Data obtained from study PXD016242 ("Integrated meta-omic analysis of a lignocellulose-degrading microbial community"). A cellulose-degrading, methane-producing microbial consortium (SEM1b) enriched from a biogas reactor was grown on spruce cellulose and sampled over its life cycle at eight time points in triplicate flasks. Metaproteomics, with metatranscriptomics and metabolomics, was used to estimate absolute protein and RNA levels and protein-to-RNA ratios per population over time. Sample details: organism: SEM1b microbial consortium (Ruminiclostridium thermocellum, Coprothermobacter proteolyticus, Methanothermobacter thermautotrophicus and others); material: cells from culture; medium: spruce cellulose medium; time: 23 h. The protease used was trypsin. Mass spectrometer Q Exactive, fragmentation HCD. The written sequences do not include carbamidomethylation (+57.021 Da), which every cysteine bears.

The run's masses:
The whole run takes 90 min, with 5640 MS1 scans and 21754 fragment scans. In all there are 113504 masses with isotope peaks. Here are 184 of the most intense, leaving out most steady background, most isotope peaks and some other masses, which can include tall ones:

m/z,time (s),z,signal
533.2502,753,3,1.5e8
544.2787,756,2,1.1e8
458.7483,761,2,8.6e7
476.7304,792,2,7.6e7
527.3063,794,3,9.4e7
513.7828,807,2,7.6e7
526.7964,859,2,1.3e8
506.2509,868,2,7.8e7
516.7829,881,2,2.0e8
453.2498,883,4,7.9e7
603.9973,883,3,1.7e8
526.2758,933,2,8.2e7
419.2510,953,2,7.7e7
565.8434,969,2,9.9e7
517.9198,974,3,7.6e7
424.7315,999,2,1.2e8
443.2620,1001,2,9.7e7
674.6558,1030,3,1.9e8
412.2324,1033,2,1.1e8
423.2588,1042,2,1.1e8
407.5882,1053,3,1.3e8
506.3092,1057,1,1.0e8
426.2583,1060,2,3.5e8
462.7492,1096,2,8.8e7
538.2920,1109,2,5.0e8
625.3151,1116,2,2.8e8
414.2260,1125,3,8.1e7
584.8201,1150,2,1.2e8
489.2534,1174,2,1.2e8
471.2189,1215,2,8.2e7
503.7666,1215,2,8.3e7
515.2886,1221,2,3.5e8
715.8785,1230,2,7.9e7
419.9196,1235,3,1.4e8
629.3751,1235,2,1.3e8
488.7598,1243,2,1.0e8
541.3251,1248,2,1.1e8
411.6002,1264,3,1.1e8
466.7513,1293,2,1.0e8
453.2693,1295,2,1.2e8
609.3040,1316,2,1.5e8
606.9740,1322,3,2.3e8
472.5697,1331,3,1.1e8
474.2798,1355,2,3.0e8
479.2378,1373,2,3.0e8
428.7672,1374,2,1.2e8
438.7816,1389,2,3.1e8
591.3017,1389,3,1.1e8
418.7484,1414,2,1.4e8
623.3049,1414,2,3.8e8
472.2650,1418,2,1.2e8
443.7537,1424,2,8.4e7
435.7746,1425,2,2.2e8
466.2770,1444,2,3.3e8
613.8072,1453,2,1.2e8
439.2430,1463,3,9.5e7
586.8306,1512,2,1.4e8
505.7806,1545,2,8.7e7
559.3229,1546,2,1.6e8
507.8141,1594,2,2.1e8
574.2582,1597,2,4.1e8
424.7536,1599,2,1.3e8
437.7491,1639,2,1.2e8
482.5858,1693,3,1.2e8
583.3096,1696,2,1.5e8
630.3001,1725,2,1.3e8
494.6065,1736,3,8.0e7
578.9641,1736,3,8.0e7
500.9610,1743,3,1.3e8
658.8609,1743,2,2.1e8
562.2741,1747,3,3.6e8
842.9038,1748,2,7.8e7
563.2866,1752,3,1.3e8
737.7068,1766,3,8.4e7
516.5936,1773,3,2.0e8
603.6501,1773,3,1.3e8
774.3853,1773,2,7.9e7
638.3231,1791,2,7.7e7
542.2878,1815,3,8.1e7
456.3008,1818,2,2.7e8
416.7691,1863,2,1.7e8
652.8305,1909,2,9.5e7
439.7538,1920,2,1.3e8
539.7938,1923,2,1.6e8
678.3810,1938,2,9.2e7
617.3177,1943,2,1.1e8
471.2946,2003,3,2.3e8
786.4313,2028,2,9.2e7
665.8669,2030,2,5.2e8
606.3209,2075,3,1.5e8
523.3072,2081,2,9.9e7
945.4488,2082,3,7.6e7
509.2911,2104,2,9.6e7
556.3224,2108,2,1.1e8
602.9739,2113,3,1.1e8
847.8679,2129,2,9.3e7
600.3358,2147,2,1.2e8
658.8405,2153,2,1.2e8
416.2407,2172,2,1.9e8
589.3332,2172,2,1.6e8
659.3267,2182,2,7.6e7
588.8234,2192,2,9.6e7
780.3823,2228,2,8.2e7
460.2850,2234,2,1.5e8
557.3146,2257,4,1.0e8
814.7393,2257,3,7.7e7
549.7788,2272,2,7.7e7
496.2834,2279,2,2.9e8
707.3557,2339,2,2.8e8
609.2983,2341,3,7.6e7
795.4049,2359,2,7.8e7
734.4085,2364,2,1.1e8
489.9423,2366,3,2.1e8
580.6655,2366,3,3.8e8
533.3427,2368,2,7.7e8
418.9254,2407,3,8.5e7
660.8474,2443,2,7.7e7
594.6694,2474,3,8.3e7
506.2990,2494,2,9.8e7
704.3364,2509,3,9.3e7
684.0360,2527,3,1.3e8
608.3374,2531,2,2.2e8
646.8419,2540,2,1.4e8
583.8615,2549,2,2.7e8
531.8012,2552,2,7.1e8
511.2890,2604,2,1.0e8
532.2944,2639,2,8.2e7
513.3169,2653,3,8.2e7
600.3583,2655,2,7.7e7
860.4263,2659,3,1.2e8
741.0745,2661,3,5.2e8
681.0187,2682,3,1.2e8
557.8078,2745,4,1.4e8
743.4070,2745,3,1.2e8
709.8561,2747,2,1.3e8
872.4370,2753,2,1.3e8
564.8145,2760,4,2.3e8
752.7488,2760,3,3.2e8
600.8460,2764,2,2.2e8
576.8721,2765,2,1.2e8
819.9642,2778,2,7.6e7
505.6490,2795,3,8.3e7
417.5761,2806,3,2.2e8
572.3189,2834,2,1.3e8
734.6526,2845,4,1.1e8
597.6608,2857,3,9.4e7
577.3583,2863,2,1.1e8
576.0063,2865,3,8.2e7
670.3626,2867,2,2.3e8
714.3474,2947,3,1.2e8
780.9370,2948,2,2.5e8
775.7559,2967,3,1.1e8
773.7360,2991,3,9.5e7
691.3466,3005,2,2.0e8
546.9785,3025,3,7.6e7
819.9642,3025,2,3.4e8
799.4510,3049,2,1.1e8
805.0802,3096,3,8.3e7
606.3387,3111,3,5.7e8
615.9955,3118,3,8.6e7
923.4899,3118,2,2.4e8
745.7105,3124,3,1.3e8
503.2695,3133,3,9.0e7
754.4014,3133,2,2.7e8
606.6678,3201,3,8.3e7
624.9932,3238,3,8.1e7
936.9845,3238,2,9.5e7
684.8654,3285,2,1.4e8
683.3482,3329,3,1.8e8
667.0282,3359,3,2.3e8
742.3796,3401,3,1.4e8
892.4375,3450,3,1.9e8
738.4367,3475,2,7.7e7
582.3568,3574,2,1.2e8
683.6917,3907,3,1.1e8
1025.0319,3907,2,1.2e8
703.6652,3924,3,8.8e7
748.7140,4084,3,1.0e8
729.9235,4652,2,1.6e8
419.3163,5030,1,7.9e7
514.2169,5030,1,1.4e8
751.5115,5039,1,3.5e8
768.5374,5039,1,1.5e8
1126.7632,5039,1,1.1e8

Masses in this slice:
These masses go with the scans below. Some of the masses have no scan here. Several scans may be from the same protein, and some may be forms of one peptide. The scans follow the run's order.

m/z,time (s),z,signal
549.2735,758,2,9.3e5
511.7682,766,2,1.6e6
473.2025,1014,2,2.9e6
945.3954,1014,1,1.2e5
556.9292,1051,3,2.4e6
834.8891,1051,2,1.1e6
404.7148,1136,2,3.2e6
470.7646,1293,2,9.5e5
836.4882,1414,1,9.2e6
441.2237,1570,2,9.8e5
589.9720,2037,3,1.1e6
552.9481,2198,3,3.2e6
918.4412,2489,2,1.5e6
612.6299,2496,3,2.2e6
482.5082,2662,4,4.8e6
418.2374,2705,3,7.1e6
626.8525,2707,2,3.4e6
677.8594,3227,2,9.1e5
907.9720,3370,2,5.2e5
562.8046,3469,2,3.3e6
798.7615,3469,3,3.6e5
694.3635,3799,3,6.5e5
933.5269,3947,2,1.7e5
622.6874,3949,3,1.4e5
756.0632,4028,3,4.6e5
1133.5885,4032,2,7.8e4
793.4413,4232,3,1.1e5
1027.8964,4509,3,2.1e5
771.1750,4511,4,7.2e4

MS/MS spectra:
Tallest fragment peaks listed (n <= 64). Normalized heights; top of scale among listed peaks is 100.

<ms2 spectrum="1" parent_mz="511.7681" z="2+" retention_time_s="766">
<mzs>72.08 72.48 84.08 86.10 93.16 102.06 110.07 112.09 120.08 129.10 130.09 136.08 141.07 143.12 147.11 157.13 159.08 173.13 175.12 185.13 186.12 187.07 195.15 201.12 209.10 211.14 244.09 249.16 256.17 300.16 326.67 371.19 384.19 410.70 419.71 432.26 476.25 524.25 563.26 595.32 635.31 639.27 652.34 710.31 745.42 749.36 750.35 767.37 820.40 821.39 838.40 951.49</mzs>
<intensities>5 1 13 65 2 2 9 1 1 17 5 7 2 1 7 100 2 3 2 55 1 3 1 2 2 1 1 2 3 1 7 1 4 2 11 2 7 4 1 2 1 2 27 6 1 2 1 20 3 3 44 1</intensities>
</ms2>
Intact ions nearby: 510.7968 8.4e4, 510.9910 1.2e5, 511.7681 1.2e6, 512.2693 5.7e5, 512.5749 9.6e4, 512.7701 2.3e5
Candidate: ALADGYREK
Probability correct: 0.99
From: NADP-dependent oxidoreductase domain protein (Cst_c10160, L7VMX5, Thermoclostridium stercorarium)
What each peak is: y1 = 147.11, y3 = 432.26, y4 = 595.32, y5 = 652.34, y5++ = 326.67, y6 = 767.37, y6++ = 384.19, y7 = 838.40, y7++ = 419.71, y8 = 951.49, y8++ = 476.25, b2 = 185.13, b3 = 256.17, b4 = 371.19, y1-H2O = 129.10, y1-NH3 = 130.09, y5-NH3 = 635.31, y6-H2O = 749.36, y6-NH3 = 750.35, y7-H2O = 820.40, y7-NH3 = 821.39, y7-H2O++ = 410.70, a2 = 157.13, int. AD-CO = 159.08, int. AD = 187.07, int. ADG = 244.09, int. LAD = 300.16, immonium K-NH3 = 84.08, immonium L/I = 86.10, immonium E = 102.06, immonium R-NH3 = 112.09, immonium Y = 136.08

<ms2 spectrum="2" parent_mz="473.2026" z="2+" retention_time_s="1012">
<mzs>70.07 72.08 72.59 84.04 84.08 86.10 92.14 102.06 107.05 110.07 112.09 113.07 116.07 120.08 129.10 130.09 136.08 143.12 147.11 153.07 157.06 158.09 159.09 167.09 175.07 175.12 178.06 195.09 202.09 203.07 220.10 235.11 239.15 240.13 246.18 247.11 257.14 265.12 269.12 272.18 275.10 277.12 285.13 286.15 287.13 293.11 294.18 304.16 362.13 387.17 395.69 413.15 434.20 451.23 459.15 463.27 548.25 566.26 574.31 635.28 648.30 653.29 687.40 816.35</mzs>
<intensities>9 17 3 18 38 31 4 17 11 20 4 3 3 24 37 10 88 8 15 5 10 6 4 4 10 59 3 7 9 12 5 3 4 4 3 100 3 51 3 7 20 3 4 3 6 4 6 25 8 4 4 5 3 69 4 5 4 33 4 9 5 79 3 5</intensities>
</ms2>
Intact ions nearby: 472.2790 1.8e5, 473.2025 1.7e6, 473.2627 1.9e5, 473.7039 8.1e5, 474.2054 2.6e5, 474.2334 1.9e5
Candidate: EYSDFER
Probability correct: 0.99
From: NADP-dependent oxidoreductase domain protein (Cst_c10160, L7VMX5, Thermoclostridium stercorarium)
What each peak is: y1 = 175.12, y2 = 304.16, y3 = 451.23, y4 = 566.26, y5 = 653.29, y6 = 816.35, b2 = 293.11, y1-NH3 = 158.09, y2-H2O = 286.15, y2-NH3 = 287.13, y3-NH3 = 434.20, y4-H2O = 548.25, y5-H2O = 635.28, b2-H2O = 275.10, b3-H2O = 362.13, a1 = 102.06, a2 = 265.12, int. SD-CO = 175.07, int. SD = 203.07, int. FE = 277.12, immonium E-H2O = 84.04, immonium R-NH3 = 112.09, immonium F = 120.08, immonium Y = 136.08

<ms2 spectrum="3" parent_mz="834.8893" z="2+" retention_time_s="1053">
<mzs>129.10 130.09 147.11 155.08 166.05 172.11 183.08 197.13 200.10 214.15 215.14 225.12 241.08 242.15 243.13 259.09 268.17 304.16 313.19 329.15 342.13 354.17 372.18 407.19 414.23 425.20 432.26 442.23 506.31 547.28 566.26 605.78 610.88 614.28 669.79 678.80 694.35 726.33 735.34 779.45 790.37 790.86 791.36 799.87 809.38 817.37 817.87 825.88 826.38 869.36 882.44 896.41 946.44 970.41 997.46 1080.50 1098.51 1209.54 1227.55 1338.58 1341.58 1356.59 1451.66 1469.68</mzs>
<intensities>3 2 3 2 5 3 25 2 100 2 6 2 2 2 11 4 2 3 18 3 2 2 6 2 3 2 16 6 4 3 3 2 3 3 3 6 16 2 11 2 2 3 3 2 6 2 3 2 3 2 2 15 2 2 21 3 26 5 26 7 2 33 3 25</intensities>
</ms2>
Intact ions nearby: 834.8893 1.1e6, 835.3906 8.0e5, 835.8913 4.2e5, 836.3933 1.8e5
Candidate: AQIEETTSDFDREK
Probability correct: 0.99
From: Chaperonin GroEL (groEL, L7VN33, Thermoclostridium stercorarium)
What each peak is: y1 = 147.11, y3 = 432.26, y4 = 547.28, y5 = 694.35, y6 = 809.38, y7 = 896.41, y8 = 997.46, y9 = 1098.51, y10 = 1227.55, y10++ = 614.28, y11 = 1356.59, y11++ = 678.80, y12 = 1469.68, y12++ = 735.34, b2 = 200.10, b3 = 313.19, b4 = 442.23, y1-H2O = 129.10, y1-NH3 = 130.09, y6-H2O = 791.36, y9-H2O = 1080.50, y10-H2O = 1209.54, y11-H2O = 1338.58, y11-H2O++ = 669.79, y12-H2O = 1451.66, y12-H2O++ = 726.33, y13-H2O++ = 790.37, y13-NH3++ = 790.86, b2-NH3 = 183.08, b4-NH3 = 425.20, a2 = 172.11, a4 = 414.23, precursor-H2O++ = 825.88, precursor-NH3++ = 826.38, int. QI-CO = 214.15, int. IE-CO = 215.14, int. IE-H2O = 225.12, int. EE-H2O = 241.08, int. QI = 242.15, int. IE = 243.13, int. EE = 259.09, int. IEE-H2O = 354.17, int. IEE = 372.18

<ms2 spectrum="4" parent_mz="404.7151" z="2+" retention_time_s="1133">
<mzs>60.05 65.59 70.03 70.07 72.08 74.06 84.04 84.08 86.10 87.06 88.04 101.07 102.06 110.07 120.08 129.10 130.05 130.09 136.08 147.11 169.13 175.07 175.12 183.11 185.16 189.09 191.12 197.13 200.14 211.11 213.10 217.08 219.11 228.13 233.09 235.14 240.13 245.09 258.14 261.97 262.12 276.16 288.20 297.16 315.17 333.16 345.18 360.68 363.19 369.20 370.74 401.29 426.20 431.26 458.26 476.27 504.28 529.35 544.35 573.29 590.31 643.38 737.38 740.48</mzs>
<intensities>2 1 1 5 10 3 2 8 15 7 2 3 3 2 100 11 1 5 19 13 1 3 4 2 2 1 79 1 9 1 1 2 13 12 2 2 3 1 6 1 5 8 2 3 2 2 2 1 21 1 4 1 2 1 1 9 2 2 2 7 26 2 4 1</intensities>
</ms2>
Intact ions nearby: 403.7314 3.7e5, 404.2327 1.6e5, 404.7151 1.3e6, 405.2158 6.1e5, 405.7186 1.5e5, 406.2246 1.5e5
Candidate: AFNLSEK
Probability correct: 0.99
From: 2-oxoglutarate ferredoxin oxidoreductase, alpha subunit (SAMN05660923_02564, A0A1H3CVS1, Tepidimicrobium xylanilyticum)
What each peak is: y1 = 147.11, y2 = 276.16, y3 = 363.19, y4 = 476.27, y5 = 590.31, y6 = 737.38, y6++ = 369.20, b2 = 219.11, b3 = 333.16, y1-H2O = 129.10, y1-NH3 = 130.09, y2-H2O = 258.14, y3-H2O = 345.18, y4-H2O = 458.26, y5-NH3 = 573.29, y6-NH3++ = 360.68, a2 = 191.12, int. SE-CO = 189.09, int. NL-CO = 200.14, int. SE = 217.08, int. NL = 228.13, int. FN = 262.12, int. NLS-H2O = 297.16, int. NLS = 315.17, immonium S = 60.05, immonium E-H2O = 84.04, immonium K-NH3 = 84.08, immonium L/I = 86.10, immonium N = 87.06, immonium E = 102.06, immonium F = 120.08

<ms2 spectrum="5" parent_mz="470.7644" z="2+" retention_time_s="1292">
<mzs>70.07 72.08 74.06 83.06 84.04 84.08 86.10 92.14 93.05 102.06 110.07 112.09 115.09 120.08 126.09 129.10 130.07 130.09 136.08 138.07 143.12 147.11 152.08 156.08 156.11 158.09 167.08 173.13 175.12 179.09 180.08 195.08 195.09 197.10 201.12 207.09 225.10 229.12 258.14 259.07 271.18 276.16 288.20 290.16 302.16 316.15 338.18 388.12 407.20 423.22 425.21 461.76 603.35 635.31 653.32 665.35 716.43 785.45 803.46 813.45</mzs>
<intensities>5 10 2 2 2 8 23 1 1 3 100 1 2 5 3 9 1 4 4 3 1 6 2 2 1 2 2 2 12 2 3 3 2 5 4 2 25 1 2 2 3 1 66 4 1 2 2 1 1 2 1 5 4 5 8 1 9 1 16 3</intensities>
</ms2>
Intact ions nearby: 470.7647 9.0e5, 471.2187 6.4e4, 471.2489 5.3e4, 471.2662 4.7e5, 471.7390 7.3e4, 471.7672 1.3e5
Candidate: HSLSLDIR
Probability correct: 0.99
From: Succinyl-diaminopimelate desuccinylase (COPRO5265_1515, B5Y693, Coprothermobacter proteolyticus)
What each peak is: y1 = 175.12, y2 = 288.20, y5 = 603.35, y6 = 716.43, y7 = 803.46, b2 = 225.10, b3 = 338.18, b4 = 425.21, b6 = 653.32, y1-NH3 = 158.09, y2-NH3 = 271.18, y7-H2O = 785.45, b2-H2O = 207.09, b4-H2O = 407.20, b6-H2O = 635.31, a2 = 197.10, precursor-H2O++ = 461.76, int. SL-CO = 173.13, int. SL = 201.12, int. LD = 229.12, int. SLD = 316.15, immonium L/I = 86.10, immonium H = 110.07, immonium R-NH3 = 112.09

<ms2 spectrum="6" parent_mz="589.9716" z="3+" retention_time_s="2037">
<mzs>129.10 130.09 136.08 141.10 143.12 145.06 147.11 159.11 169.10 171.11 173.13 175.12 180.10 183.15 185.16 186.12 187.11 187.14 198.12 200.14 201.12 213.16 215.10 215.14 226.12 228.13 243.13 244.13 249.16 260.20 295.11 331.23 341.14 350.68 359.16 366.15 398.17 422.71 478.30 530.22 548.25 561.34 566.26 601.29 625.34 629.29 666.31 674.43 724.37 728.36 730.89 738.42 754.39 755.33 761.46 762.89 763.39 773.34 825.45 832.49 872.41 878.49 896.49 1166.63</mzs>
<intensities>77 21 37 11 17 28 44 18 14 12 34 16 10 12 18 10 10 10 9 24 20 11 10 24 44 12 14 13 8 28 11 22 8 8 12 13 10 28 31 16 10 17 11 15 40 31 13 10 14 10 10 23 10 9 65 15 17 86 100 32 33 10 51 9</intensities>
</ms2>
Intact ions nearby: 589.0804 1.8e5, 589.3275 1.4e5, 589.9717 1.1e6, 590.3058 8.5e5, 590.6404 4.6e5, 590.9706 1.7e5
Candidate: GSVDDKGNVASLM[Oxidation]FALK
Probability correct: 0.99
From: Succinyl-diaminopimelate desuccinylase (COPRO5265_1515, B5Y693, Coprothermobacter proteolyticus)
What each peak is: y1 = 147.11, y2 = 260.20, y3 = 331.23, y4 = 478.30, y5 = 625.34, y6 = 738.42, y7 = 825.45, y8 = 896.49, y11 = 1166.63, y14++ = 762.89, b2 = 145.06, b3 = 244.13, b4 = 359.16, b8 = 773.34, b9 = 872.41, y1-H2O = 129.10, y1-NH3 = 130.09, y5-CH4SO = 561.34, y6-CH4SO = 674.43, y7-CH4SO = 761.46, y8-CH4SO = 832.49, y14-CH4SO++ = 730.89, b3-H2O = 226.12, b4-H2O = 341.14, b8-H2O = 755.33, int. VA-CO = 143.12, int. SV-CO = 159.11, int. SV-H2O = 169.10, int. VA = 171.11, int. SL-CO = 173.13, int. KG = 186.12, int. SV = 187.11, int. SL = 201.12, int. VD = 215.10, int. M[Oxidation]F = 295.11, int. M[Oxidation]FA = 366.15, y14++ M+1 = 763.39

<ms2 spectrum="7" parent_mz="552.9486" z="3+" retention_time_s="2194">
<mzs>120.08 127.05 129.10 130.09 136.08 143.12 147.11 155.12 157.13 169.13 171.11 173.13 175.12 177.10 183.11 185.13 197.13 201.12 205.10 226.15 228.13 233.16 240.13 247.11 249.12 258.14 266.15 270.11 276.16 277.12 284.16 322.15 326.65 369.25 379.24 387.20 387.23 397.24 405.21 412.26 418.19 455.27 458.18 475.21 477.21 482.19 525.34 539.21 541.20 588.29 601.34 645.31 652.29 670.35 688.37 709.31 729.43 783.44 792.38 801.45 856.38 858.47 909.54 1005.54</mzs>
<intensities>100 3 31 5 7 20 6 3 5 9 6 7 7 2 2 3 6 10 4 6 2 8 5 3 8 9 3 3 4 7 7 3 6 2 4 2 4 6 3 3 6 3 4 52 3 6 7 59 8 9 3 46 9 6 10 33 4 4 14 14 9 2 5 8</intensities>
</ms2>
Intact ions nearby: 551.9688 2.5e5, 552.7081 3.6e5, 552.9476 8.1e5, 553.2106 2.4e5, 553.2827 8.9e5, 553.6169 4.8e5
Candidate: FEKPVSLFGIGCM[Oxidation]R
Probability correct: 0.99
From: NADP-dependent oxidoreductase domain protein (Cst_c10160, L7VMX5, Thermoclostridium stercorarium)
What each peak is: y1 = 175.12, y2 = 322.15, y3 = 482.19, y4 = 539.21, y4++ = 270.11, y5 = 652.29, y5++ = 326.65, y6 = 709.31, y7 = 856.38, b2 = 277.12, b3 = 405.21, b5 = 601.34, b6 = 688.37, b7 = 801.45, b9 = 1005.54, y3-CH4SO = 418.19, y4-CH4SO = 475.21, y5-CH4SO = 588.29, y6-CH4SO = 645.31, y7-CH4SO = 792.38, b3-H2O = 387.20, b6-H2O = 670.35, b7-H2O = 783.44, a2 = 249.12, int. GI-CO = 143.12, int. PV-CO = 169.13, int. GI = 171.11, int. SL-CO = 173.13, int. FG-CO = 177.10, int. SL-H2O = 183.11, int. PV = 197.13, int. SL = 201.12, int. FG = 205.10, int. KP = 226.15, int. GIG = 228.13, int. EK-H2O = 240.13, int. EK = 258.14, int. PVS-H2O = 266.15, int. PVS = 284.16, int. PVSL = 397.24, int. KPVS = 412.26, immonium F = 120.08

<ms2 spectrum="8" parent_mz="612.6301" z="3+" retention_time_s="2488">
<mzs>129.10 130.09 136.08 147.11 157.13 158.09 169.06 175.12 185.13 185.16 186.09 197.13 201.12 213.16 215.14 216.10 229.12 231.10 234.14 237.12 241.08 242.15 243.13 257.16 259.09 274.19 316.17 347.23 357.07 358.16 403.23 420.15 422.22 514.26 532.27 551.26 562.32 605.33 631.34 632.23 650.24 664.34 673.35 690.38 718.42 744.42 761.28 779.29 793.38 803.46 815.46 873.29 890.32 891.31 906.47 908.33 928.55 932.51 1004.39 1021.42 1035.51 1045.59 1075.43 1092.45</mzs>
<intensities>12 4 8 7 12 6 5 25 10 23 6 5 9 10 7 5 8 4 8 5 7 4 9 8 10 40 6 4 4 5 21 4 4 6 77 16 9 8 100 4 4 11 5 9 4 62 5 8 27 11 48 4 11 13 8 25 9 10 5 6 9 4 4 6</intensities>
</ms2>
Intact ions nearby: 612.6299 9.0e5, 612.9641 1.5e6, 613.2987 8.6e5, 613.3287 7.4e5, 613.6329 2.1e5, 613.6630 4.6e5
Candidate: ANSM[Oxidation]TEEELALVEEVR
Probability correct: 0.99
From: NADP-dependent oxidoreductase domain protein (Cst_c10160, L7VMX5, Thermoclostridium stercorarium)
What each peak is: y1 = 175.12, y2 = 274.19, y3 = 403.23, y4 = 532.27, y5 = 631.34, y5++ = 316.17, y6 = 744.42, y7 = 815.46, y8 = 928.55, b2 = 186.09, b4 = 420.15, b6 = 650.24, b7 = 779.29, b8 = 908.33, b9 = 1021.42, b10 = 1092.45, y2-NH3 = 257.16, y4-H2O = 514.26, b2-NH3 = 169.06, b6-H2O = 632.23, b7-H2O = 761.28, b8-H2O = 890.32, b8-NH3 = 891.31, b9-NH3 = 1004.39, b10-NH3 = 1075.43, a2 = 158.09, int. LA-CO = 157.13, int. LA = 185.13, int. LV-CO = 185.16, int. VE-CO = 201.12, int. LV = 213.16, int. EL-CO = 215.14, int. VE = 229.12, int. TE = 231.10, int. EE-H2O = 241.08, int. EL = 243.13, int. EE = 259.09, int. VEE = 358.16

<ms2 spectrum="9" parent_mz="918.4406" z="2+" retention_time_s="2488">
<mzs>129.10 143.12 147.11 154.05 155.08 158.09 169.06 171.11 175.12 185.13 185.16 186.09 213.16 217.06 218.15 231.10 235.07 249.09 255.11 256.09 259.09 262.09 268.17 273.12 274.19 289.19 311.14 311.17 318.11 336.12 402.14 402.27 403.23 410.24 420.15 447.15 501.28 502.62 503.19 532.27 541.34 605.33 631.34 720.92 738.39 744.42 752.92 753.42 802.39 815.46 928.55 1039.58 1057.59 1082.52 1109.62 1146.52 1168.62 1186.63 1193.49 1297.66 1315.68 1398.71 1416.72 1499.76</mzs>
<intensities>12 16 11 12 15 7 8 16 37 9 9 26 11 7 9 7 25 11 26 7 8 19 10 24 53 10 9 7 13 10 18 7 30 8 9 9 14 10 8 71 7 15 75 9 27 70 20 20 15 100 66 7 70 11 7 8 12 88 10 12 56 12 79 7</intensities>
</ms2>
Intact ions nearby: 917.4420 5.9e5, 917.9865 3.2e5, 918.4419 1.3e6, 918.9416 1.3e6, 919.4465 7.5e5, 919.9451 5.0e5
The same neutral mass as scan 8, in a different charge state and at about the same time. Recurring here: that scan's y1, y2, y3, y4, y5, y6, y7 and y8.
Candidate: ANSM[Oxidation]TEEELALVEEVR
Probability correct: 0.99
From: NADP-dependent oxidoreductase domain protein (Cst_c10160, L7VMX5, Thermoclostridium stercorarium)
What each peak is: y1 = 175.12, y2 = 274.19, y3 = 403.23, y4 = 532.27, y5 = 631.34, y6 = 744.42, y7 = 815.46, y8 = 928.55, y9 = 1057.59, y10 = 1186.63, y11 = 1315.68, y12 = 1416.72, b2 = 186.09, b3 = 273.12, b4 = 420.15, y9-H2O = 1039.58, y10-H2O = 1168.62, y11-H2O = 1297.66, y12-H2O = 1398.71, y13-CH4SO = 1499.76, b2-NH3 = 169.06, b3-H2O = 255.11, b3-NH3 = 256.09, b4-H2O = 402.14, b5-H2O = 503.19, a2 = 158.09, int. LA = 185.13, int. LV-CO = 185.16, int. LV = 213.16, int. SM[Oxidation]-H2O = 217.06, int. TE = 231.10, int. SM[Oxidation] = 235.07, int. M[Oxidation]T = 249.09, int. EE = 259.09, int. SM[Oxidation]T-H2O = 318.11, int. SM[Oxidation]T = 336.12

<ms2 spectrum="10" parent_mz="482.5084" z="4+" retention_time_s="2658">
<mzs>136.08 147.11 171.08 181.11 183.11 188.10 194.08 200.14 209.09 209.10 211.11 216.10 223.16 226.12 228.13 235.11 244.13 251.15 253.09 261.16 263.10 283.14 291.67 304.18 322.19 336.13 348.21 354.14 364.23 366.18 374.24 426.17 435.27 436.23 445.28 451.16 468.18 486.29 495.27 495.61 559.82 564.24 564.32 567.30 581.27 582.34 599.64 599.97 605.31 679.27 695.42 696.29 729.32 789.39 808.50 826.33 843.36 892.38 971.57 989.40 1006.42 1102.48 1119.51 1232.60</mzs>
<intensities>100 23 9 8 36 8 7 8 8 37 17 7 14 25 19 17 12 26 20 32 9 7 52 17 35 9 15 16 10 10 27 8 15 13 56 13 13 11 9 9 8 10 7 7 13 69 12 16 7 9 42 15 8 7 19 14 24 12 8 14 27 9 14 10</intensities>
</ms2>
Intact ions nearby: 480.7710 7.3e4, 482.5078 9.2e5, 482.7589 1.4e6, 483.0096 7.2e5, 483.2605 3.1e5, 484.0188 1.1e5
Candidate: no confident match

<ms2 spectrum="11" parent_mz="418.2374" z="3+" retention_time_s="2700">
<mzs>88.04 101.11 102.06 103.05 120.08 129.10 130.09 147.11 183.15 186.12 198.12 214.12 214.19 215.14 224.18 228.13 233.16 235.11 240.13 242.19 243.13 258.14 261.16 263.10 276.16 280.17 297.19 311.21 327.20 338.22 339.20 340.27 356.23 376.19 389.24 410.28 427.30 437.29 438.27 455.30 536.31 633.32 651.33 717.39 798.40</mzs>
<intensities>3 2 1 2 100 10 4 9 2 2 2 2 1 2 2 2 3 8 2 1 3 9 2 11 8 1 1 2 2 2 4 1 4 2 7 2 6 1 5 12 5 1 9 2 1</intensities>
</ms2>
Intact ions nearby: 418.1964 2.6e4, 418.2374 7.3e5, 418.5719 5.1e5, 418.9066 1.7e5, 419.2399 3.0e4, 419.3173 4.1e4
Candidate: KLNVFDFLEK
Probability correct: 0.99
From: NADP-dependent oxidoreductase domain protein (Cst_c10160, L7VMX5, Thermoclostridium stercorarium)
What each peak is: y1 = 147.11, y2 = 276.16, y3 = 389.24, y4 = 536.31, y5 = 651.33, y6 = 798.40, b2 = 242.19, b3 = 356.23, b4 = 455.30, b6 = 717.39, y1-H2O = 129.10, y1-NH3 = 130.09, y2-H2O = 258.14, y5-H2O = 633.32, b2-H2O = 224.18, b3-H2O = 338.22, b3-NH3 = 339.20, b4-H2O = 437.29, b4-NH3 = 438.27, a1 = 101.11, a2 = 214.19, a4 = 427.30, int. NV-CO = 186.12, int. NV = 214.12, int. LE-CO = 215.14, int. LN = 228.13, int. FL-CO = 233.16, int. FD-CO = 235.11, int. LE = 243.13, int. FL = 261.16, int. FD = 263.10, int. LNV = 327.20, int. DFL = 376.19, immonium D = 88.04, immonium E = 102.06, immonium F = 120.08

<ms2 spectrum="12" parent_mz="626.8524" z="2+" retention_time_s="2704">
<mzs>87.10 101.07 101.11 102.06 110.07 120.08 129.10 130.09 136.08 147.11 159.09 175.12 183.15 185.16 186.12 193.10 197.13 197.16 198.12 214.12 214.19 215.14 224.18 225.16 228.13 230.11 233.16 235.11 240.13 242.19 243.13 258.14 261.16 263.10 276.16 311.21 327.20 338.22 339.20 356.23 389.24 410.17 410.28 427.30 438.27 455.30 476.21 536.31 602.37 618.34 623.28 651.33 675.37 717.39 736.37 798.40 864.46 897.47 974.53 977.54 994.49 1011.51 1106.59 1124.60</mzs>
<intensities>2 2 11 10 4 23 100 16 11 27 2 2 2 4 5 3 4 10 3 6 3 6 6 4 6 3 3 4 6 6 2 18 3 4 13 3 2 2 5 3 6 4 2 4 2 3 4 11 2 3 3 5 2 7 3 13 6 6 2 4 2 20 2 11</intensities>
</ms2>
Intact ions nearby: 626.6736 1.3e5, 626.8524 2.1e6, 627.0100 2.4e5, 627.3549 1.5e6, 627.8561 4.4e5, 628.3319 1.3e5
The same neutral mass as scan 11, at another charge and at about the same time. Shared peaks include scan 11's b4, b6, y1, y2, y3, y4, y5 and y6.
Candidate: KLNVFDFLEK
Probability correct: 0.99
From: NADP-dependent oxidoreductase domain protein (Cst_c10160, L7VMX5, Thermoclostridium stercorarium)
What each peak is: y1 = 147.11, y2 = 276.16, y3 = 389.24, y4 = 536.31, y5 = 651.33, y6 = 798.40, y7 = 897.47, y8 = 1011.51, y9 = 1124.60, b2 = 242.19, b3 = 356.23, b4 = 455.30, b5 = 602.37, b6 = 717.39, b7 = 864.46, b8 = 977.54, b9 = 1106.59, y1-H2O = 129.10, y1-NH3 = 130.09, y2-H2O = 258.14, y8-NH3 = 994.49, b2-H2O = 224.18, b2-NH3 = 225.16, b3-H2O = 338.22, b3-NH3 = 339.20, b4-NH3 = 438.27, a1 = 101.11, a2 = 214.19, a4 = 427.30, precursor-NH3++ = 618.34, int. NV-CO = 186.12, int. NV = 214.12, int. LE-CO = 215.14, int. LN = 228.13, int. FL-CO = 233.16, int. FD-CO = 235.11, int. LE = 243.13, int. FL = 261.16, int. FD = 263.10, int. LNV = 327.20, int. FDF = 410.17, int. NVFD = 476.21, immonium E = 102.06, immonium F = 120.08

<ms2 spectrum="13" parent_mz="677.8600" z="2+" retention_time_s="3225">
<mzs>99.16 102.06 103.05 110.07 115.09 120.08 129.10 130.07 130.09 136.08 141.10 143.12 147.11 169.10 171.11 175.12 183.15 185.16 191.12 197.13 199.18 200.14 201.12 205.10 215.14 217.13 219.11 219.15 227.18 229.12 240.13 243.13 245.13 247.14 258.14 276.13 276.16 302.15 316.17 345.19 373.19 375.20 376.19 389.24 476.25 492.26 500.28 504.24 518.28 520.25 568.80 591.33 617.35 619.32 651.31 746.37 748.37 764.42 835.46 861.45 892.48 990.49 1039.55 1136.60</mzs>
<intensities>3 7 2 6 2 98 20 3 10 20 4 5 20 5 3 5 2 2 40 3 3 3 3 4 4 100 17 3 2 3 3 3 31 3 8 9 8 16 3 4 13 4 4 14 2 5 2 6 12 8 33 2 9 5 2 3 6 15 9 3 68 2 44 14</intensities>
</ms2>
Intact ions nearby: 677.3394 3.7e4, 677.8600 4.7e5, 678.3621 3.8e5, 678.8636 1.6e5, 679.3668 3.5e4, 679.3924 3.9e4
Candidate: FAPFGAFVELEK
Probability correct: 0.99
From: 4-hydroxy-3-methylbut-2-enyl diphosphate reductase (ispH, A3DDC0, Acetivibrio thermocellus)
What each peak is: y1 = 147.11, y2 = 276.16, y3 = 389.24, y4 = 518.28, y5 = 617.35, y6 = 764.42, y7 = 835.46, y8 = 892.48, y9 = 1039.55, y10 = 1136.60, y10++ = 568.80, b2 = 219.11, b3 = 316.17, b5 = 520.25, y1-H2O = 129.10, y1-NH3 = 130.09, y2-H2O = 258.14, a2 = 191.12, a5 = 492.26, int. AP-CO = 141.10, int. AP = 169.10, int. VE-CO = 201.12, int. FG = 205.10, int. EL-CO = 215.14, int. PF-CO = 217.13, int. FV-CO = 219.15, int. VE = 229.12, int. EL = 243.13, int. PF = 245.13, int. FV = 247.14, int. FGA = 276.13, int. PFG = 302.15, int. APFG = 373.19, int. GAFV = 375.20, int. FVE = 376.19, int. PFGAFV = 619.32, immonium E = 102.06, immonium F = 120.08

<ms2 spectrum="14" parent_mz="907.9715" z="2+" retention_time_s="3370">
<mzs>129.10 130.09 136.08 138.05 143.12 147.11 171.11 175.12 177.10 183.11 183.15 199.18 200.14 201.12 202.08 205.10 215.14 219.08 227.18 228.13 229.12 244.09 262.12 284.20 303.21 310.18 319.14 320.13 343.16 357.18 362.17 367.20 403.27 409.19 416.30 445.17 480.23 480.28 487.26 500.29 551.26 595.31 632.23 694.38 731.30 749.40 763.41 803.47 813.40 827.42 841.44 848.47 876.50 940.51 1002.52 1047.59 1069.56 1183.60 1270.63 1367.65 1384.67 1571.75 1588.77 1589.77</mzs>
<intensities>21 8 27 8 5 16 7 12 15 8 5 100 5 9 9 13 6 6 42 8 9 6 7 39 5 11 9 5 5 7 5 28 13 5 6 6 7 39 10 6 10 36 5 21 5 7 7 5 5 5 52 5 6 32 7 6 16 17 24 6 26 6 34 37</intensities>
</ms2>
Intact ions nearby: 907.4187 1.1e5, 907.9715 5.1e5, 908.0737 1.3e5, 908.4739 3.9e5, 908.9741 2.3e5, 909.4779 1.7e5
Candidate: IIGFNSNEVFVDLGYK
Probability correct: 0.99
From: 4-hydroxy-3-methylbut-2-enyl diphosphate reductase (ispH, A3DDC0, Acetivibrio thermocellus)
What each peak is: y1 = 147.11, y2 = 310.18, y3 = 367.20, y4 = 480.28, y5 = 595.31, y6 = 694.38, y7 = 841.44, y8 = 940.51, y9 = 1069.56, y10 = 1183.60, y11 = 1270.63, y12 = 1384.67, y14 = 1588.77, b2 = 227.18, b3 = 284.20, y1-H2O = 129.10, y1-NH3 = 130.09, y12-NH3 = 1367.65, y14-NH3 = 1571.75, a2 = 199.18, int. IG-CO = 143.12, int. IG = 171.11, int. GF-CO = 177.10, int. EV-CO = 201.12, int. NS = 202.08, int. GF = 205.10, int. EV = 229.12, int. NE = 244.09, int. FN = 262.12, int. GFN = 319.14, int. NEV = 343.16, int. FVD = 362.17, int. NSNE = 445.17, immonium Y = 136.08, y14 M+1 = 1589.77

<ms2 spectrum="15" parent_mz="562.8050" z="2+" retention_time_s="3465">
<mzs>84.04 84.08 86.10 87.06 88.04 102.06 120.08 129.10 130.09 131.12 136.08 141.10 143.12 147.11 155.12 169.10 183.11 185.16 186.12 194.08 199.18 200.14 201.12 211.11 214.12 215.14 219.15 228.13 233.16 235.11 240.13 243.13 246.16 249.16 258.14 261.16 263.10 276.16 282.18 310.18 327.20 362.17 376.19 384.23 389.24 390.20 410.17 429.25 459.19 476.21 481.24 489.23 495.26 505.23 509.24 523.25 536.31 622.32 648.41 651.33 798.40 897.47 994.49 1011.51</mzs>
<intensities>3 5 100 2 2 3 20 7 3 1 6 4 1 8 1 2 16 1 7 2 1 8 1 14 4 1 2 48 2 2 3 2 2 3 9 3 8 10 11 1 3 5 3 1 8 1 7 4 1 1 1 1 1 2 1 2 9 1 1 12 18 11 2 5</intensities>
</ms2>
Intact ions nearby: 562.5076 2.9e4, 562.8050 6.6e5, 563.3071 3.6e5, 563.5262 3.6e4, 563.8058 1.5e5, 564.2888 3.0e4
Against scan 12, the neutral mass is about 128.09 Da lighter. Shared peaks include that scan's y1, y2, y3, y4, y5, y6, y7 and y8. Shifted by that mass: scan 12's b3 to 228.13 (b2 here), b4 to 327.20 (b3 here).
Candidate: LNVFDFLEK
Probability correct: 0.99
From: NADP-dependent oxidoreductase domain protein (Cst_c10160, L7VMX5, Thermoclostridium stercorarium)
What each peak is: y1 = 147.11, y2 = 276.16, y3 = 389.24, y4 = 536.31, y5 = 651.33, y6 = 798.40, y7 = 897.47, y8 = 1011.51, b2 = 228.13, b3 = 327.20, y1-H2O = 129.10, y1-NH3 = 130.09, y2-H2O = 258.14, y8-NH3 = 994.49, b2-NH3 = 211.11, b3-NH3 = 310.18, a2 = 200.14, int. NV-CO = 186.12, int. NV = 214.12, int. LE-CO = 215.14, int. FL-CO = 233.16, int. FD-CO = 235.11, int. LE = 243.13, int. FL = 261.16, int. FD = 263.10, int. VFD = 362.17, int. DFL = 376.19, int. FLE = 390.20, int. FDF = 410.17, int. NVFD = 476.21, int. DFLE = 505.23, int. VFDF = 509.24, int. FDFL = 523.25, immonium E-H2O = 84.04, immonium K-NH3 = 84.08, immonium L/I = 86.10, immonium N = 87.06, immonium D = 88.04, immonium E = 102.06, immonium F = 120.08

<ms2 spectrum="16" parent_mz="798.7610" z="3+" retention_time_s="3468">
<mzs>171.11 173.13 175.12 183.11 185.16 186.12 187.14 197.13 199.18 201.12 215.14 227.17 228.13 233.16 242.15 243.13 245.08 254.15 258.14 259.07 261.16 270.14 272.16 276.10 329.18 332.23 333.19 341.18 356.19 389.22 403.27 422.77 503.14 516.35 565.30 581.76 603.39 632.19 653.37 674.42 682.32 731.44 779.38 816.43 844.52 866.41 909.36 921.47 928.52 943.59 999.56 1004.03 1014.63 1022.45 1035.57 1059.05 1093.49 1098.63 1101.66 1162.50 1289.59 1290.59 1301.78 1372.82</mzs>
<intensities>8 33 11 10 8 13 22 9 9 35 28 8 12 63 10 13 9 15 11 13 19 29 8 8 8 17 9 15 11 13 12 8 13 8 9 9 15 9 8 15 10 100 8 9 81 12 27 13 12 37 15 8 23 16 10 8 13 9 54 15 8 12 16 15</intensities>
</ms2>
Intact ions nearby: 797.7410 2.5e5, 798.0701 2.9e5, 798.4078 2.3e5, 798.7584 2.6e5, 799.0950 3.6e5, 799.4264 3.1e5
Candidate: FIQM[Oxidation]EDEIASVSAIIGASLAGKK
Probability correct: 0.99
From: 2-oxoglutarate ferredoxin oxidoreductase, alpha subunit (SAMN05660923_02564, A0A1H3CVS1, Tepidimicrobium xylanilyticum)
What each peak is: y3 = 332.23, y4 = 403.27, y5 = 516.35, y6 = 603.39, y7 = 674.42, y8 = 731.44, y9 = 844.52, y9++ = 422.77, y14 = 1301.78, y15 = 1372.82, b2 = 261.16, b3 = 389.22, b7 = 909.36, b8 = 1022.45, b9 = 1093.49, y21-NH3++ = 1059.05, b10-H2O = 1162.50, a2 = 233.16, int. IG = 171.11, int. SL-CO = 173.13, int. SL-H2O = 183.11, int. GK = 186.12, int. II-CO = 199.18, int. SL = 201.12, int. EI-CO = 215.14, int. II = 227.17, int. IQ = 242.15, int. EI = 243.13, int. ED = 245.08, int. IAS-H2O = 254.15, int. ASV = 258.14, int. IAS = 272.16, int. QM[Oxidation] = 276.10, int. IGAS = 329.18

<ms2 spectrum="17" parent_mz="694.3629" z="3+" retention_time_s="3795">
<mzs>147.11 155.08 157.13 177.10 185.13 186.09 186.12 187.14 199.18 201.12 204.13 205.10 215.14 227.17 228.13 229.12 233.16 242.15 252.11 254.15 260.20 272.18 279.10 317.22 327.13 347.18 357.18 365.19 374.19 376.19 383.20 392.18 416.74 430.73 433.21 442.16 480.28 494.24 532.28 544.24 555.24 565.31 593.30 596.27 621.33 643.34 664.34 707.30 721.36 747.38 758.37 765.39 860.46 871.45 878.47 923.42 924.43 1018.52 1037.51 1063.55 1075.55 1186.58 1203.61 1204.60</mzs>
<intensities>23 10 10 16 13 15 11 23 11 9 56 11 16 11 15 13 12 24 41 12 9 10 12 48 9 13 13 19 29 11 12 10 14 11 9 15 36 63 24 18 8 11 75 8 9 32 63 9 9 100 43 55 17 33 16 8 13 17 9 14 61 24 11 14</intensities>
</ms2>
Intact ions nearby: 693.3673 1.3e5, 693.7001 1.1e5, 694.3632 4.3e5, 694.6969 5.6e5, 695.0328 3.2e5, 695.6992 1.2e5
Candidate: HNLEVATLQGFLDYYLGK
Probability correct: 0.99
From: Uncharacterized conserved protein UCP033563 (Cthe_3196, A3DKB2, Acetivibrio thermocellus)
What each peak is: y1 = 147.11, y2 = 204.13, y3 = 317.22, y4 = 480.28, y5 = 643.34, y6 = 758.37, y7 = 871.45, y8 = 1018.52, y9 = 1075.55, y10 = 1203.61, b2 = 252.11, b3 = 365.19, b4 = 494.24, b5 = 593.30, b6 = 664.34, b7 = 765.39, b7++ = 383.20, b8 = 878.47, b10 = 1063.55, b10++ = 532.28, y2-H2O = 186.12, y10-NH3 = 1186.58, b3-H2O = 347.18, b7-H2O = 747.38, b7-H2O++ = 374.19, b8-H2O = 860.46, b8-H2O++ = 430.73, a5 = 565.31, int. GF-CO = 177.10, int. QG = 186.09, int. TL-CO = 187.14, int. EV-CO = 201.12, int. GF = 205.10, int. TL = 215.14, int. NL = 228.13, int. EV = 229.12, int. LQ = 242.15, int. DY = 279.10, int. YY = 327.13, int. NLE = 357.18, int. FLD = 376.19, int. LDY = 392.18, int. GFLD = 433.21, int. DYY = 442.16, int. LDYY = 555.24, y10 M+1 = 1204.60

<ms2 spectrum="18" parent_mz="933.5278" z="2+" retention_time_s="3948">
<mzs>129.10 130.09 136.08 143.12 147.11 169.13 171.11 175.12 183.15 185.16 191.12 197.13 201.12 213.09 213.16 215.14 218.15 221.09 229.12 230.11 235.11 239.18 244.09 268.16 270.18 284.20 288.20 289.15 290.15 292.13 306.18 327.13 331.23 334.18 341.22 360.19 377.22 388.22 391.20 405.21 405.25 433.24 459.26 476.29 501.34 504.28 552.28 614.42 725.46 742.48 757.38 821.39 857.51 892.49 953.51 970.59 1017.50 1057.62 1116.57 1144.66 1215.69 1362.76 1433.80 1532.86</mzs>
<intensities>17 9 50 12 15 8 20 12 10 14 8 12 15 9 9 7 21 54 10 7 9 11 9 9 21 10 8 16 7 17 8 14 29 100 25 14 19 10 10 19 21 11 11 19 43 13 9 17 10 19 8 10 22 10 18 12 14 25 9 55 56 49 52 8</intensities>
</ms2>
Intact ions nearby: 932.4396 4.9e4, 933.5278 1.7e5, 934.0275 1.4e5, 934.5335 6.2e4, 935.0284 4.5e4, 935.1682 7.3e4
Candidate: YGLVAFASSLDQIGILAK
Probability correct: 0.99
From: Glutamyl-tRNA(Gln) amidotransferase subunit A (gatA, B5Y6V0, Coprothermobacter proteolyticus)
What each peak is: y1 = 147.11, y2 = 218.15, y3 = 331.23, y5 = 501.34, y6 = 614.42, y7 = 742.48, y8 = 857.51, y9 = 970.59, y10 = 1057.62, y11 = 1144.66, y12 = 1215.69, y13 = 1362.76, y14 = 1433.80, y15 = 1532.86, b2 = 221.09, b3 = 334.18, b4 = 433.24, b5 = 504.28, y1-H2O = 129.10, y1-NH3 = 130.09, y2-NH3 = 201.12, y7-NH3 = 725.46, a3 = 306.18, a4 = 405.25, a5 = 476.29, int. GL-CO = 143.12, int. GL = 171.11, int. LV-CO = 185.16, int. LV = 213.16, int. LD = 229.12, int. DQ = 244.09, int. GLV = 270.18, int. LVA = 284.20, int. AFA = 290.15, int. GLVA = 341.22, immonium Y = 136.08

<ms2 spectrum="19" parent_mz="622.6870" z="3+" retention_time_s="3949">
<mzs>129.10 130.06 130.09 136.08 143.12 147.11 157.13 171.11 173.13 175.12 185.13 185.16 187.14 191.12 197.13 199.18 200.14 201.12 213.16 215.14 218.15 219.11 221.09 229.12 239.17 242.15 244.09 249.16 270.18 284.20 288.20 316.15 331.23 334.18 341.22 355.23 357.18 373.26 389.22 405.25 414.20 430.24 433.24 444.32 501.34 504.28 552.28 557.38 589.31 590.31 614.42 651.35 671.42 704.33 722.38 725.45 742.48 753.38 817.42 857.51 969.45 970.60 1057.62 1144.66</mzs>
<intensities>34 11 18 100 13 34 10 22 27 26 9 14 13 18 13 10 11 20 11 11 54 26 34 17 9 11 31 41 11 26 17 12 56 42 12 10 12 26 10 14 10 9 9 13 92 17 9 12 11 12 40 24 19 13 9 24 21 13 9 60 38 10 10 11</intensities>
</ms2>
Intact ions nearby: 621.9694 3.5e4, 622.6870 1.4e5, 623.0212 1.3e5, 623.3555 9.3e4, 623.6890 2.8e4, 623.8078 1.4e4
The same neutral mass as scan 18, at another charge and at about the same time. Recurring here: scan 18's y3, y5, y6, y7, y8, y9, y10 and y11.
Candidate: YGLVAFASSLDQIGILAK
Probability correct: 0.99
From: Glutamyl-tRNA(Gln) amidotransferase subunit A (gatA, B5Y6V0, Coprothermobacter proteolyticus)
What each peak is: y1 = 147.11, y2 = 218.15, y3 = 331.23, y4 = 444.32, y5 = 501.34, y6 = 614.42, y7 = 742.48, y8 = 857.51, y9 = 970.60, y10 = 1057.62, y11 = 1144.66, b2 = 221.09, b3 = 334.18, b4 = 433.24, b5 = 504.28, b6 = 651.35, b7 = 722.38, y1-H2O = 129.10, y1-NH3 = 130.09, y2-H2O = 200.14, y2-NH3 = 201.12, y7-NH3 = 725.45, a4 = 405.25, int. GL-CO = 143.12, int. LA-CO = 157.13, int. GL = 171.11, int. LA = 185.13, int. LV-CO = 185.16, int. AF-CO = 191.12, int. LV = 213.16, int. AF = 219.11, int. LD = 229.12, int. QI = 242.15, int. DQ = 244.09, int. GLV = 270.18, int. LVA = 284.20, int. SLD = 316.15, int. GLVA = 341.22, int. GILA = 355.23, int. LDQ = 357.18, int. VAFA = 389.22, int. DQIG = 414.20, immonium Y = 136.08

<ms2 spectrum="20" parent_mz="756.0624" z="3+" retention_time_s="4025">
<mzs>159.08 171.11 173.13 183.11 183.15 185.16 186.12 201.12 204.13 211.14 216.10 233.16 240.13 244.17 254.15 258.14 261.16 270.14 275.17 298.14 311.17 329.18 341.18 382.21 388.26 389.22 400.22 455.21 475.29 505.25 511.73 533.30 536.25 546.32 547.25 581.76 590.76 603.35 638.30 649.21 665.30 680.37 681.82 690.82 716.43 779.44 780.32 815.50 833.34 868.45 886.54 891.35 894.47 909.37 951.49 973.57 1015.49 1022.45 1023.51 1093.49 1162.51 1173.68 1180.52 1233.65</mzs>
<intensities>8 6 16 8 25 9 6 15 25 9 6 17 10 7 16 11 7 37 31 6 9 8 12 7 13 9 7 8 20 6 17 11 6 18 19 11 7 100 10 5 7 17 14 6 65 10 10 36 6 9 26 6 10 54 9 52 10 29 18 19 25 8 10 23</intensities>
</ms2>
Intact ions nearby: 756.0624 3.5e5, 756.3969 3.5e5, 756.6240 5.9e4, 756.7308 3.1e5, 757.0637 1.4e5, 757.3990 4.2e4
Against scan 16, this peptide measures about 128.10 Da lighter. Shared peaks include that scan's b2, b3, b7, b8 and b9. Moved by the same mass: that scan's y3 to 204.13 (y2 here), y4 to 275.17 (y3 here), y5 to 388.26 (y4 here), y6 to 475.29 (y5 here), y7 to 546.32 (y6 here).
Candidate: FIQM[Oxidation]EDEIASVSAIIGASLAGK
Probability correct: 0.99
From: 2-oxoglutarate ferredoxin oxidoreductase, alpha subunit (SAMN05660923_02564, A0A1H3CVS1, Tepidimicrobium xylanilyticum)
What each peak is: y2 = 204.13, y3 = 275.17, y4 = 388.26, y5 = 475.29, y6 = 546.32, y7 = 603.35, y8 = 716.43, y13 = 1173.68, b2 = 261.16, b3 = 389.22, b4 = 536.25, b5 = 665.30, b6 = 780.32, b7 = 909.37, b8 = 1022.45, b9 = 1093.49, b10 = 1180.52, y2-H2O = 186.12, y3-NH3 = 258.14, b7-H2O = 891.35, b10-H2O = 1162.51, a2 = 233.16, int. AS = 159.08, int. IG = 171.11, int. SL-CO = 173.13, int. SL-H2O = 183.11, int. SL = 201.12, int. GAS = 216.10, int. IGAS = 329.18

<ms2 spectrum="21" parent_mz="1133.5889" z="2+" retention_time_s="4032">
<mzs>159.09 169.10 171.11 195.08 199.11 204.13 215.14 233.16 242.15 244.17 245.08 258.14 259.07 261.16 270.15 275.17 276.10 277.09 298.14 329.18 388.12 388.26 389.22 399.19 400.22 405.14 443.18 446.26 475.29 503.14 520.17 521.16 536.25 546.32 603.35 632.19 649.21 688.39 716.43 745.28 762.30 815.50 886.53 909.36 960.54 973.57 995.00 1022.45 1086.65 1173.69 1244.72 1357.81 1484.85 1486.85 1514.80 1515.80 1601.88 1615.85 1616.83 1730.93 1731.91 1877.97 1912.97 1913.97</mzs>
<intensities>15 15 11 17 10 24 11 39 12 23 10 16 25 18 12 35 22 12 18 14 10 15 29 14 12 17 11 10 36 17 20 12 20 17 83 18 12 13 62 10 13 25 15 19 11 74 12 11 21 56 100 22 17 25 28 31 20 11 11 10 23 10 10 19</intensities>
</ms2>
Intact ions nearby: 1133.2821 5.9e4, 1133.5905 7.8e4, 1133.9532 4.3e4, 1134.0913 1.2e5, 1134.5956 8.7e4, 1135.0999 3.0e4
The same neutral mass as scan 20, at another charge and at about the same time. Recurring here: scan 20's y2, y3, y4, y5, y6, y7, y8 and y13.
Candidate: FIQM[Oxidation]EDEIASVSAIIGASLAGK
Probability correct: 0.99
From: 2-oxoglutarate ferredoxin oxidoreductase, alpha subunit (SAMN05660923_02564, A0A1H3CVS1, Tepidimicrobium xylanilyticum)
What each peak is: y2 = 204.13, y3 = 275.17, y4 = 388.26, y5 = 475.29, y6 = 546.32, y7 = 603.35, y8 = 716.43, y12 = 1086.65, y13 = 1173.69, y14 = 1244.72, y15 = 1357.81, y16 = 1486.85, y17 = 1601.88, y18 = 1730.93, y19 = 1877.97, b2 = 261.16, b3 = 389.22, b4 = 536.25, b7 = 909.36, b8 = 1022.45, y3-NH3 = 258.14, y20-NH3++ = 995.00, a2 = 233.16, int. IG = 171.11, int. IQ = 242.15, int. ED = 245.08, int. M[Oxidation]E-H2O = 259.07, int. QM[Oxidation] = 276.10, int. M[Oxidation]E = 277.09, int. IGAS = 329.18, int. QM[Oxidation]E = 405.14, int. QM[Oxidation]ED = 520.17, int. M[Oxidation]EDE = 521.16

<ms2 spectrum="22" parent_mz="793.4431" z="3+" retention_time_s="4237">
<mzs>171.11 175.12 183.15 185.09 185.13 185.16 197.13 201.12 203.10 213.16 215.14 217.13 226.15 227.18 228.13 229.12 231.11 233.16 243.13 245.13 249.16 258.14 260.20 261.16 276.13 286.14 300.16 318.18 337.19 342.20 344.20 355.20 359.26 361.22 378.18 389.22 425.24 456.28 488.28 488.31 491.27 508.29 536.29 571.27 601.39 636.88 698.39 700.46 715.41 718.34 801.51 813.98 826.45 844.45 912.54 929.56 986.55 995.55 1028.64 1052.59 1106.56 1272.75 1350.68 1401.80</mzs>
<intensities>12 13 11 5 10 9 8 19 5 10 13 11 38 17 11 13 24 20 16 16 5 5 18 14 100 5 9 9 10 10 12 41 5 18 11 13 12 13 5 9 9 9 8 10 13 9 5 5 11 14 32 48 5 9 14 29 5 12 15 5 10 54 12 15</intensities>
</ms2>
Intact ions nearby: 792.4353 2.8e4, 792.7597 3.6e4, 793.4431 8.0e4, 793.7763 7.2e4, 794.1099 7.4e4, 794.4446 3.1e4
Candidate: AGFLFTDPKEPFVQTVLQ[Deamidated]VLK
Probability correct: 0.99
From: Succinyl-diaminopimelate desuccinylase (COPRO5265_1515, B5Y693, Coprothermobacter proteolyticus)
What each peak is: y2 = 260.20, y3 = 359.26, y4 = 488.31, y5 = 601.39, y6 = 700.46, y7 = 801.51, y8 = 929.56, y9 = 1028.64, y11 = 1272.75, y11++ = 636.88, y12 = 1401.80, y14++ = 813.98, y17++ = 995.55, b3 = 276.13, b4 = 389.22, b5 = 536.29, b10 = 1106.56, b12 = 1350.68, y8-NH3 = 912.54, y8-H2O++ = 456.28, y17-H2O++ = 986.55, a4 = 361.22, a5 = 508.29, int. VL-CO = 185.16, int. TV = 201.12, int. VL = 213.16, int. LQ[Deamidated]-CO = 215.14, int. PF-CO = 217.13, int. PK = 226.15, int. VQ = 228.13, int. Q[Deamidated]V = 229.12, int. FL-CO = 233.16, int. LQ[Deamidated] = 243.13, int. PF = 245.13, int. KE = 258.14, int. FL = 261.16, int. GFL = 318.18, int. PKE-H2O = 337.19, int. VLQ[Deamidated] = 342.20, int. PFV = 344.20, int. PKE = 355.20, int. PKEPFV = 698.39

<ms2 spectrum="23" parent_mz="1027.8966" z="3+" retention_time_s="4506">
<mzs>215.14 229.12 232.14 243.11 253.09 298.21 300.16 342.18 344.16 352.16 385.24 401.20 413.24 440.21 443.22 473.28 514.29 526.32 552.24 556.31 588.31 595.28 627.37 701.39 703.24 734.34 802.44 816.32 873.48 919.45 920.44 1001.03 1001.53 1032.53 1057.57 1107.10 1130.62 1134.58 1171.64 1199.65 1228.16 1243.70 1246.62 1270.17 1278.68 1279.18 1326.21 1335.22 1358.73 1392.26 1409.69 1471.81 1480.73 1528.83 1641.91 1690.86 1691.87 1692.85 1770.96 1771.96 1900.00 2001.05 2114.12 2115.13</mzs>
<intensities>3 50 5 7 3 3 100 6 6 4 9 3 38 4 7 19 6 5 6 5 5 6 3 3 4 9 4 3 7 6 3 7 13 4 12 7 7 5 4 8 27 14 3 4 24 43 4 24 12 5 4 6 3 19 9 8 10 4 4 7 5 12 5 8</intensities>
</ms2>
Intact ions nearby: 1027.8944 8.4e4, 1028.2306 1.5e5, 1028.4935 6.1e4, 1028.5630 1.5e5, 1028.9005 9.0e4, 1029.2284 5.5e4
Candidate: DIAILTGGQVITEELGLDLKEATLDQLGR
Probability correct: 0.99
From: Chaperonin GroEL (groEL, L7VN33, Thermoclostridium stercorarium)
What each peak is: y2 = 232.14, y4 = 473.28, y5 = 588.31, y6 = 701.39, y7 = 802.44, y8 = 873.48, y10 = 1130.62, y11 = 1243.70, y12 = 1358.73, y13 = 1471.81, y14 = 1528.83, y15 = 1641.91, y16 = 1770.96, y17 = 1900.00, y18 = 2001.05, y18++ = 1001.03, y19 = 2114.12, y19++ = 1057.57, y20++ = 1107.10, y22++ = 1199.65, y23++ = 1228.16, y24++ = 1278.68, y25++ = 1335.22, b2 = 229.12, b3 = 300.16, b4 = 413.24, b5 = 526.32, b6 = 627.37, y24-NH3++ = 1270.17, y25-H2O++ = 1326.21, a4 = 385.24, int. LT = 215.14, int. GGQ = 243.11, int. IAI = 298.21, int. GGQV = 342.18, int. TGGQ = 344.16, int. ATLD = 401.20, y18++ M+1 = 1001.53, y24++ M+1 = 1279.18, y16 M+1 = 1771.96, y19 M+1 = 2115.13

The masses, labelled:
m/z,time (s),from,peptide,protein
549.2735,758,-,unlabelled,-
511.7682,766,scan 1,ALADGYREK,NADP-dependent oxidoreductase domain protein (L7VMX5)
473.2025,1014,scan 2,EYSDFER,NADP-dependent oxidoreductase domain protein (L7VMX5)
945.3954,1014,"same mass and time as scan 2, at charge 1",EYSDFER,NADP-dependent oxidoreductase domain protein (L7VMX5)
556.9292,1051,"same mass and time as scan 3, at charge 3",AQIEETTSDFDREK,groEL
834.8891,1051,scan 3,AQIEETTSDFDREK,groEL
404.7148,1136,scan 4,AFNLSEK,"2-oxoglutarate ferredoxin oxidoreductase, alpha subunit (A0A1H3CVS1)"
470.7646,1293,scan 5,HSLSLDIR,Succinyl-diaminopimelate desuccinylase (B5Y693)
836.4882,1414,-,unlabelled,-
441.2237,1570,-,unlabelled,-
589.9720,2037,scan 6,GSVDDKGNVASLM[Oxidation]FALK,Succinyl-diaminopimelate desuccinylase (B5Y693)
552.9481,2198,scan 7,FEKPVSLFGIGCM[Oxidation]R,NADP-dependent oxidoreductase domain protein (L7VMX5)
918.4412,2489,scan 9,ANSM[Oxidation]TEEELALVEEVR,NADP-dependent oxidoreductase domain protein (L7VMX5)
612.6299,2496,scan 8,ANSM[Oxidation]TEEELALVEEVR,NADP-dependent oxidoreductase domain protein (L7VMX5)
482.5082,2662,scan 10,unlabelled,-
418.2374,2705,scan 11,KLNVFDFLEK,NADP-dependent oxidoreductase domain protein (L7VMX5)
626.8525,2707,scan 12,KLNVFDFLEK,NADP-dependent oxidoreductase domain protein (L7VMX5)
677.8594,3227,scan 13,FAPFGAFVELEK,ispH
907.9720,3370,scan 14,IIGFNSNEVFVDLGYK,ispH
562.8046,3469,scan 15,LNVFDFLEK,NADP-dependent oxidoreductase domain protein (L7VMX5)
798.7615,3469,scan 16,FIQM[Oxidation]EDEIASVSAIIGASLAGKK,"2-oxoglutarate ferredoxin oxidoreductase, alpha subunit (A0A1H3CVS1)"
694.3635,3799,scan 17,HNLEVATLQGFLDYYLGK,Uncharacterized conserved protein UCP033563 (A3DKB2)
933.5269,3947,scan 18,YGLVAFASSLDQIGILAK,gatA
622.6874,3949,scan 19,YGLVAFASSLDQIGILAK,gatA
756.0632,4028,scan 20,FIQM[Oxidation]EDEIASVSAIIGASLAGK,"2-oxoglutarate ferredoxin oxidoreductase, alpha subunit (A0A1H3CVS1)"
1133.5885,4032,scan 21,FIQM[Oxidation]EDEIASVSAIIGASLAGK,"2-oxoglutarate ferredoxin oxidoreductase, alpha subunit (A0A1H3CVS1)"
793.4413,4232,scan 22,AGFLFTDPKEPFVQTVLQ[Deamidated]VLK,Succinyl-diaminopimelate desuccinylase (B5Y693)
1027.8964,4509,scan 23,DIAILTGGQVITEELGLDLKEATLDQLGR,groEL
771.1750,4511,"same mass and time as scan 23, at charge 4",DIAILTGGQVITEELGLDLKEATLDQLGR,groEL

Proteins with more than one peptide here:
- Scans 1, 2, 7, 8, 9, 11, 12 and 15: 6 peptides of NADP-dependent oxidoreductase domain protein (Cst_c10160, L7VMX5, Thermoclostridium stercorarium). These scans cover residues 9-22, 72-80, 94-100, 132-141 and 273-288 of its 380 residues.
- Scans 3 and 23: 2 peptides of Chaperonin GroEL (groEL, L7VN33, Thermoclostridium stercorarium). These scans cover residues 289-317 and 349-362 of its 539 residues.
- Scans 4, 16, 20 and 21: 3 peptides of 2-oxoglutarate ferredoxin oxidoreductase, alpha subunit (SAMN05660923_02564, A0A1H3CVS1, Tepidimicrobium xylanilyticum). These scans cover residues 53-75 and 156-162 of its 380 residues.
- Scans 5, 6 and 22: 3 peptides of Succinyl-diaminopimelate desuccinylase (COPRO5265_1515, B5Y693, Coprothermobacter proteolyticus). These scans cover residues 100-116, 314-321 and 355-375 of its 441 residues.
- Scans 13 and 14: 2 peptides of 4-hydroxy-3-methylbut-2-enyl diphosphate reductase (ispH, A3DDC0, Acetivibrio thermocellus). These scans cover residues 317-332 and 579-590 of its 694 residues.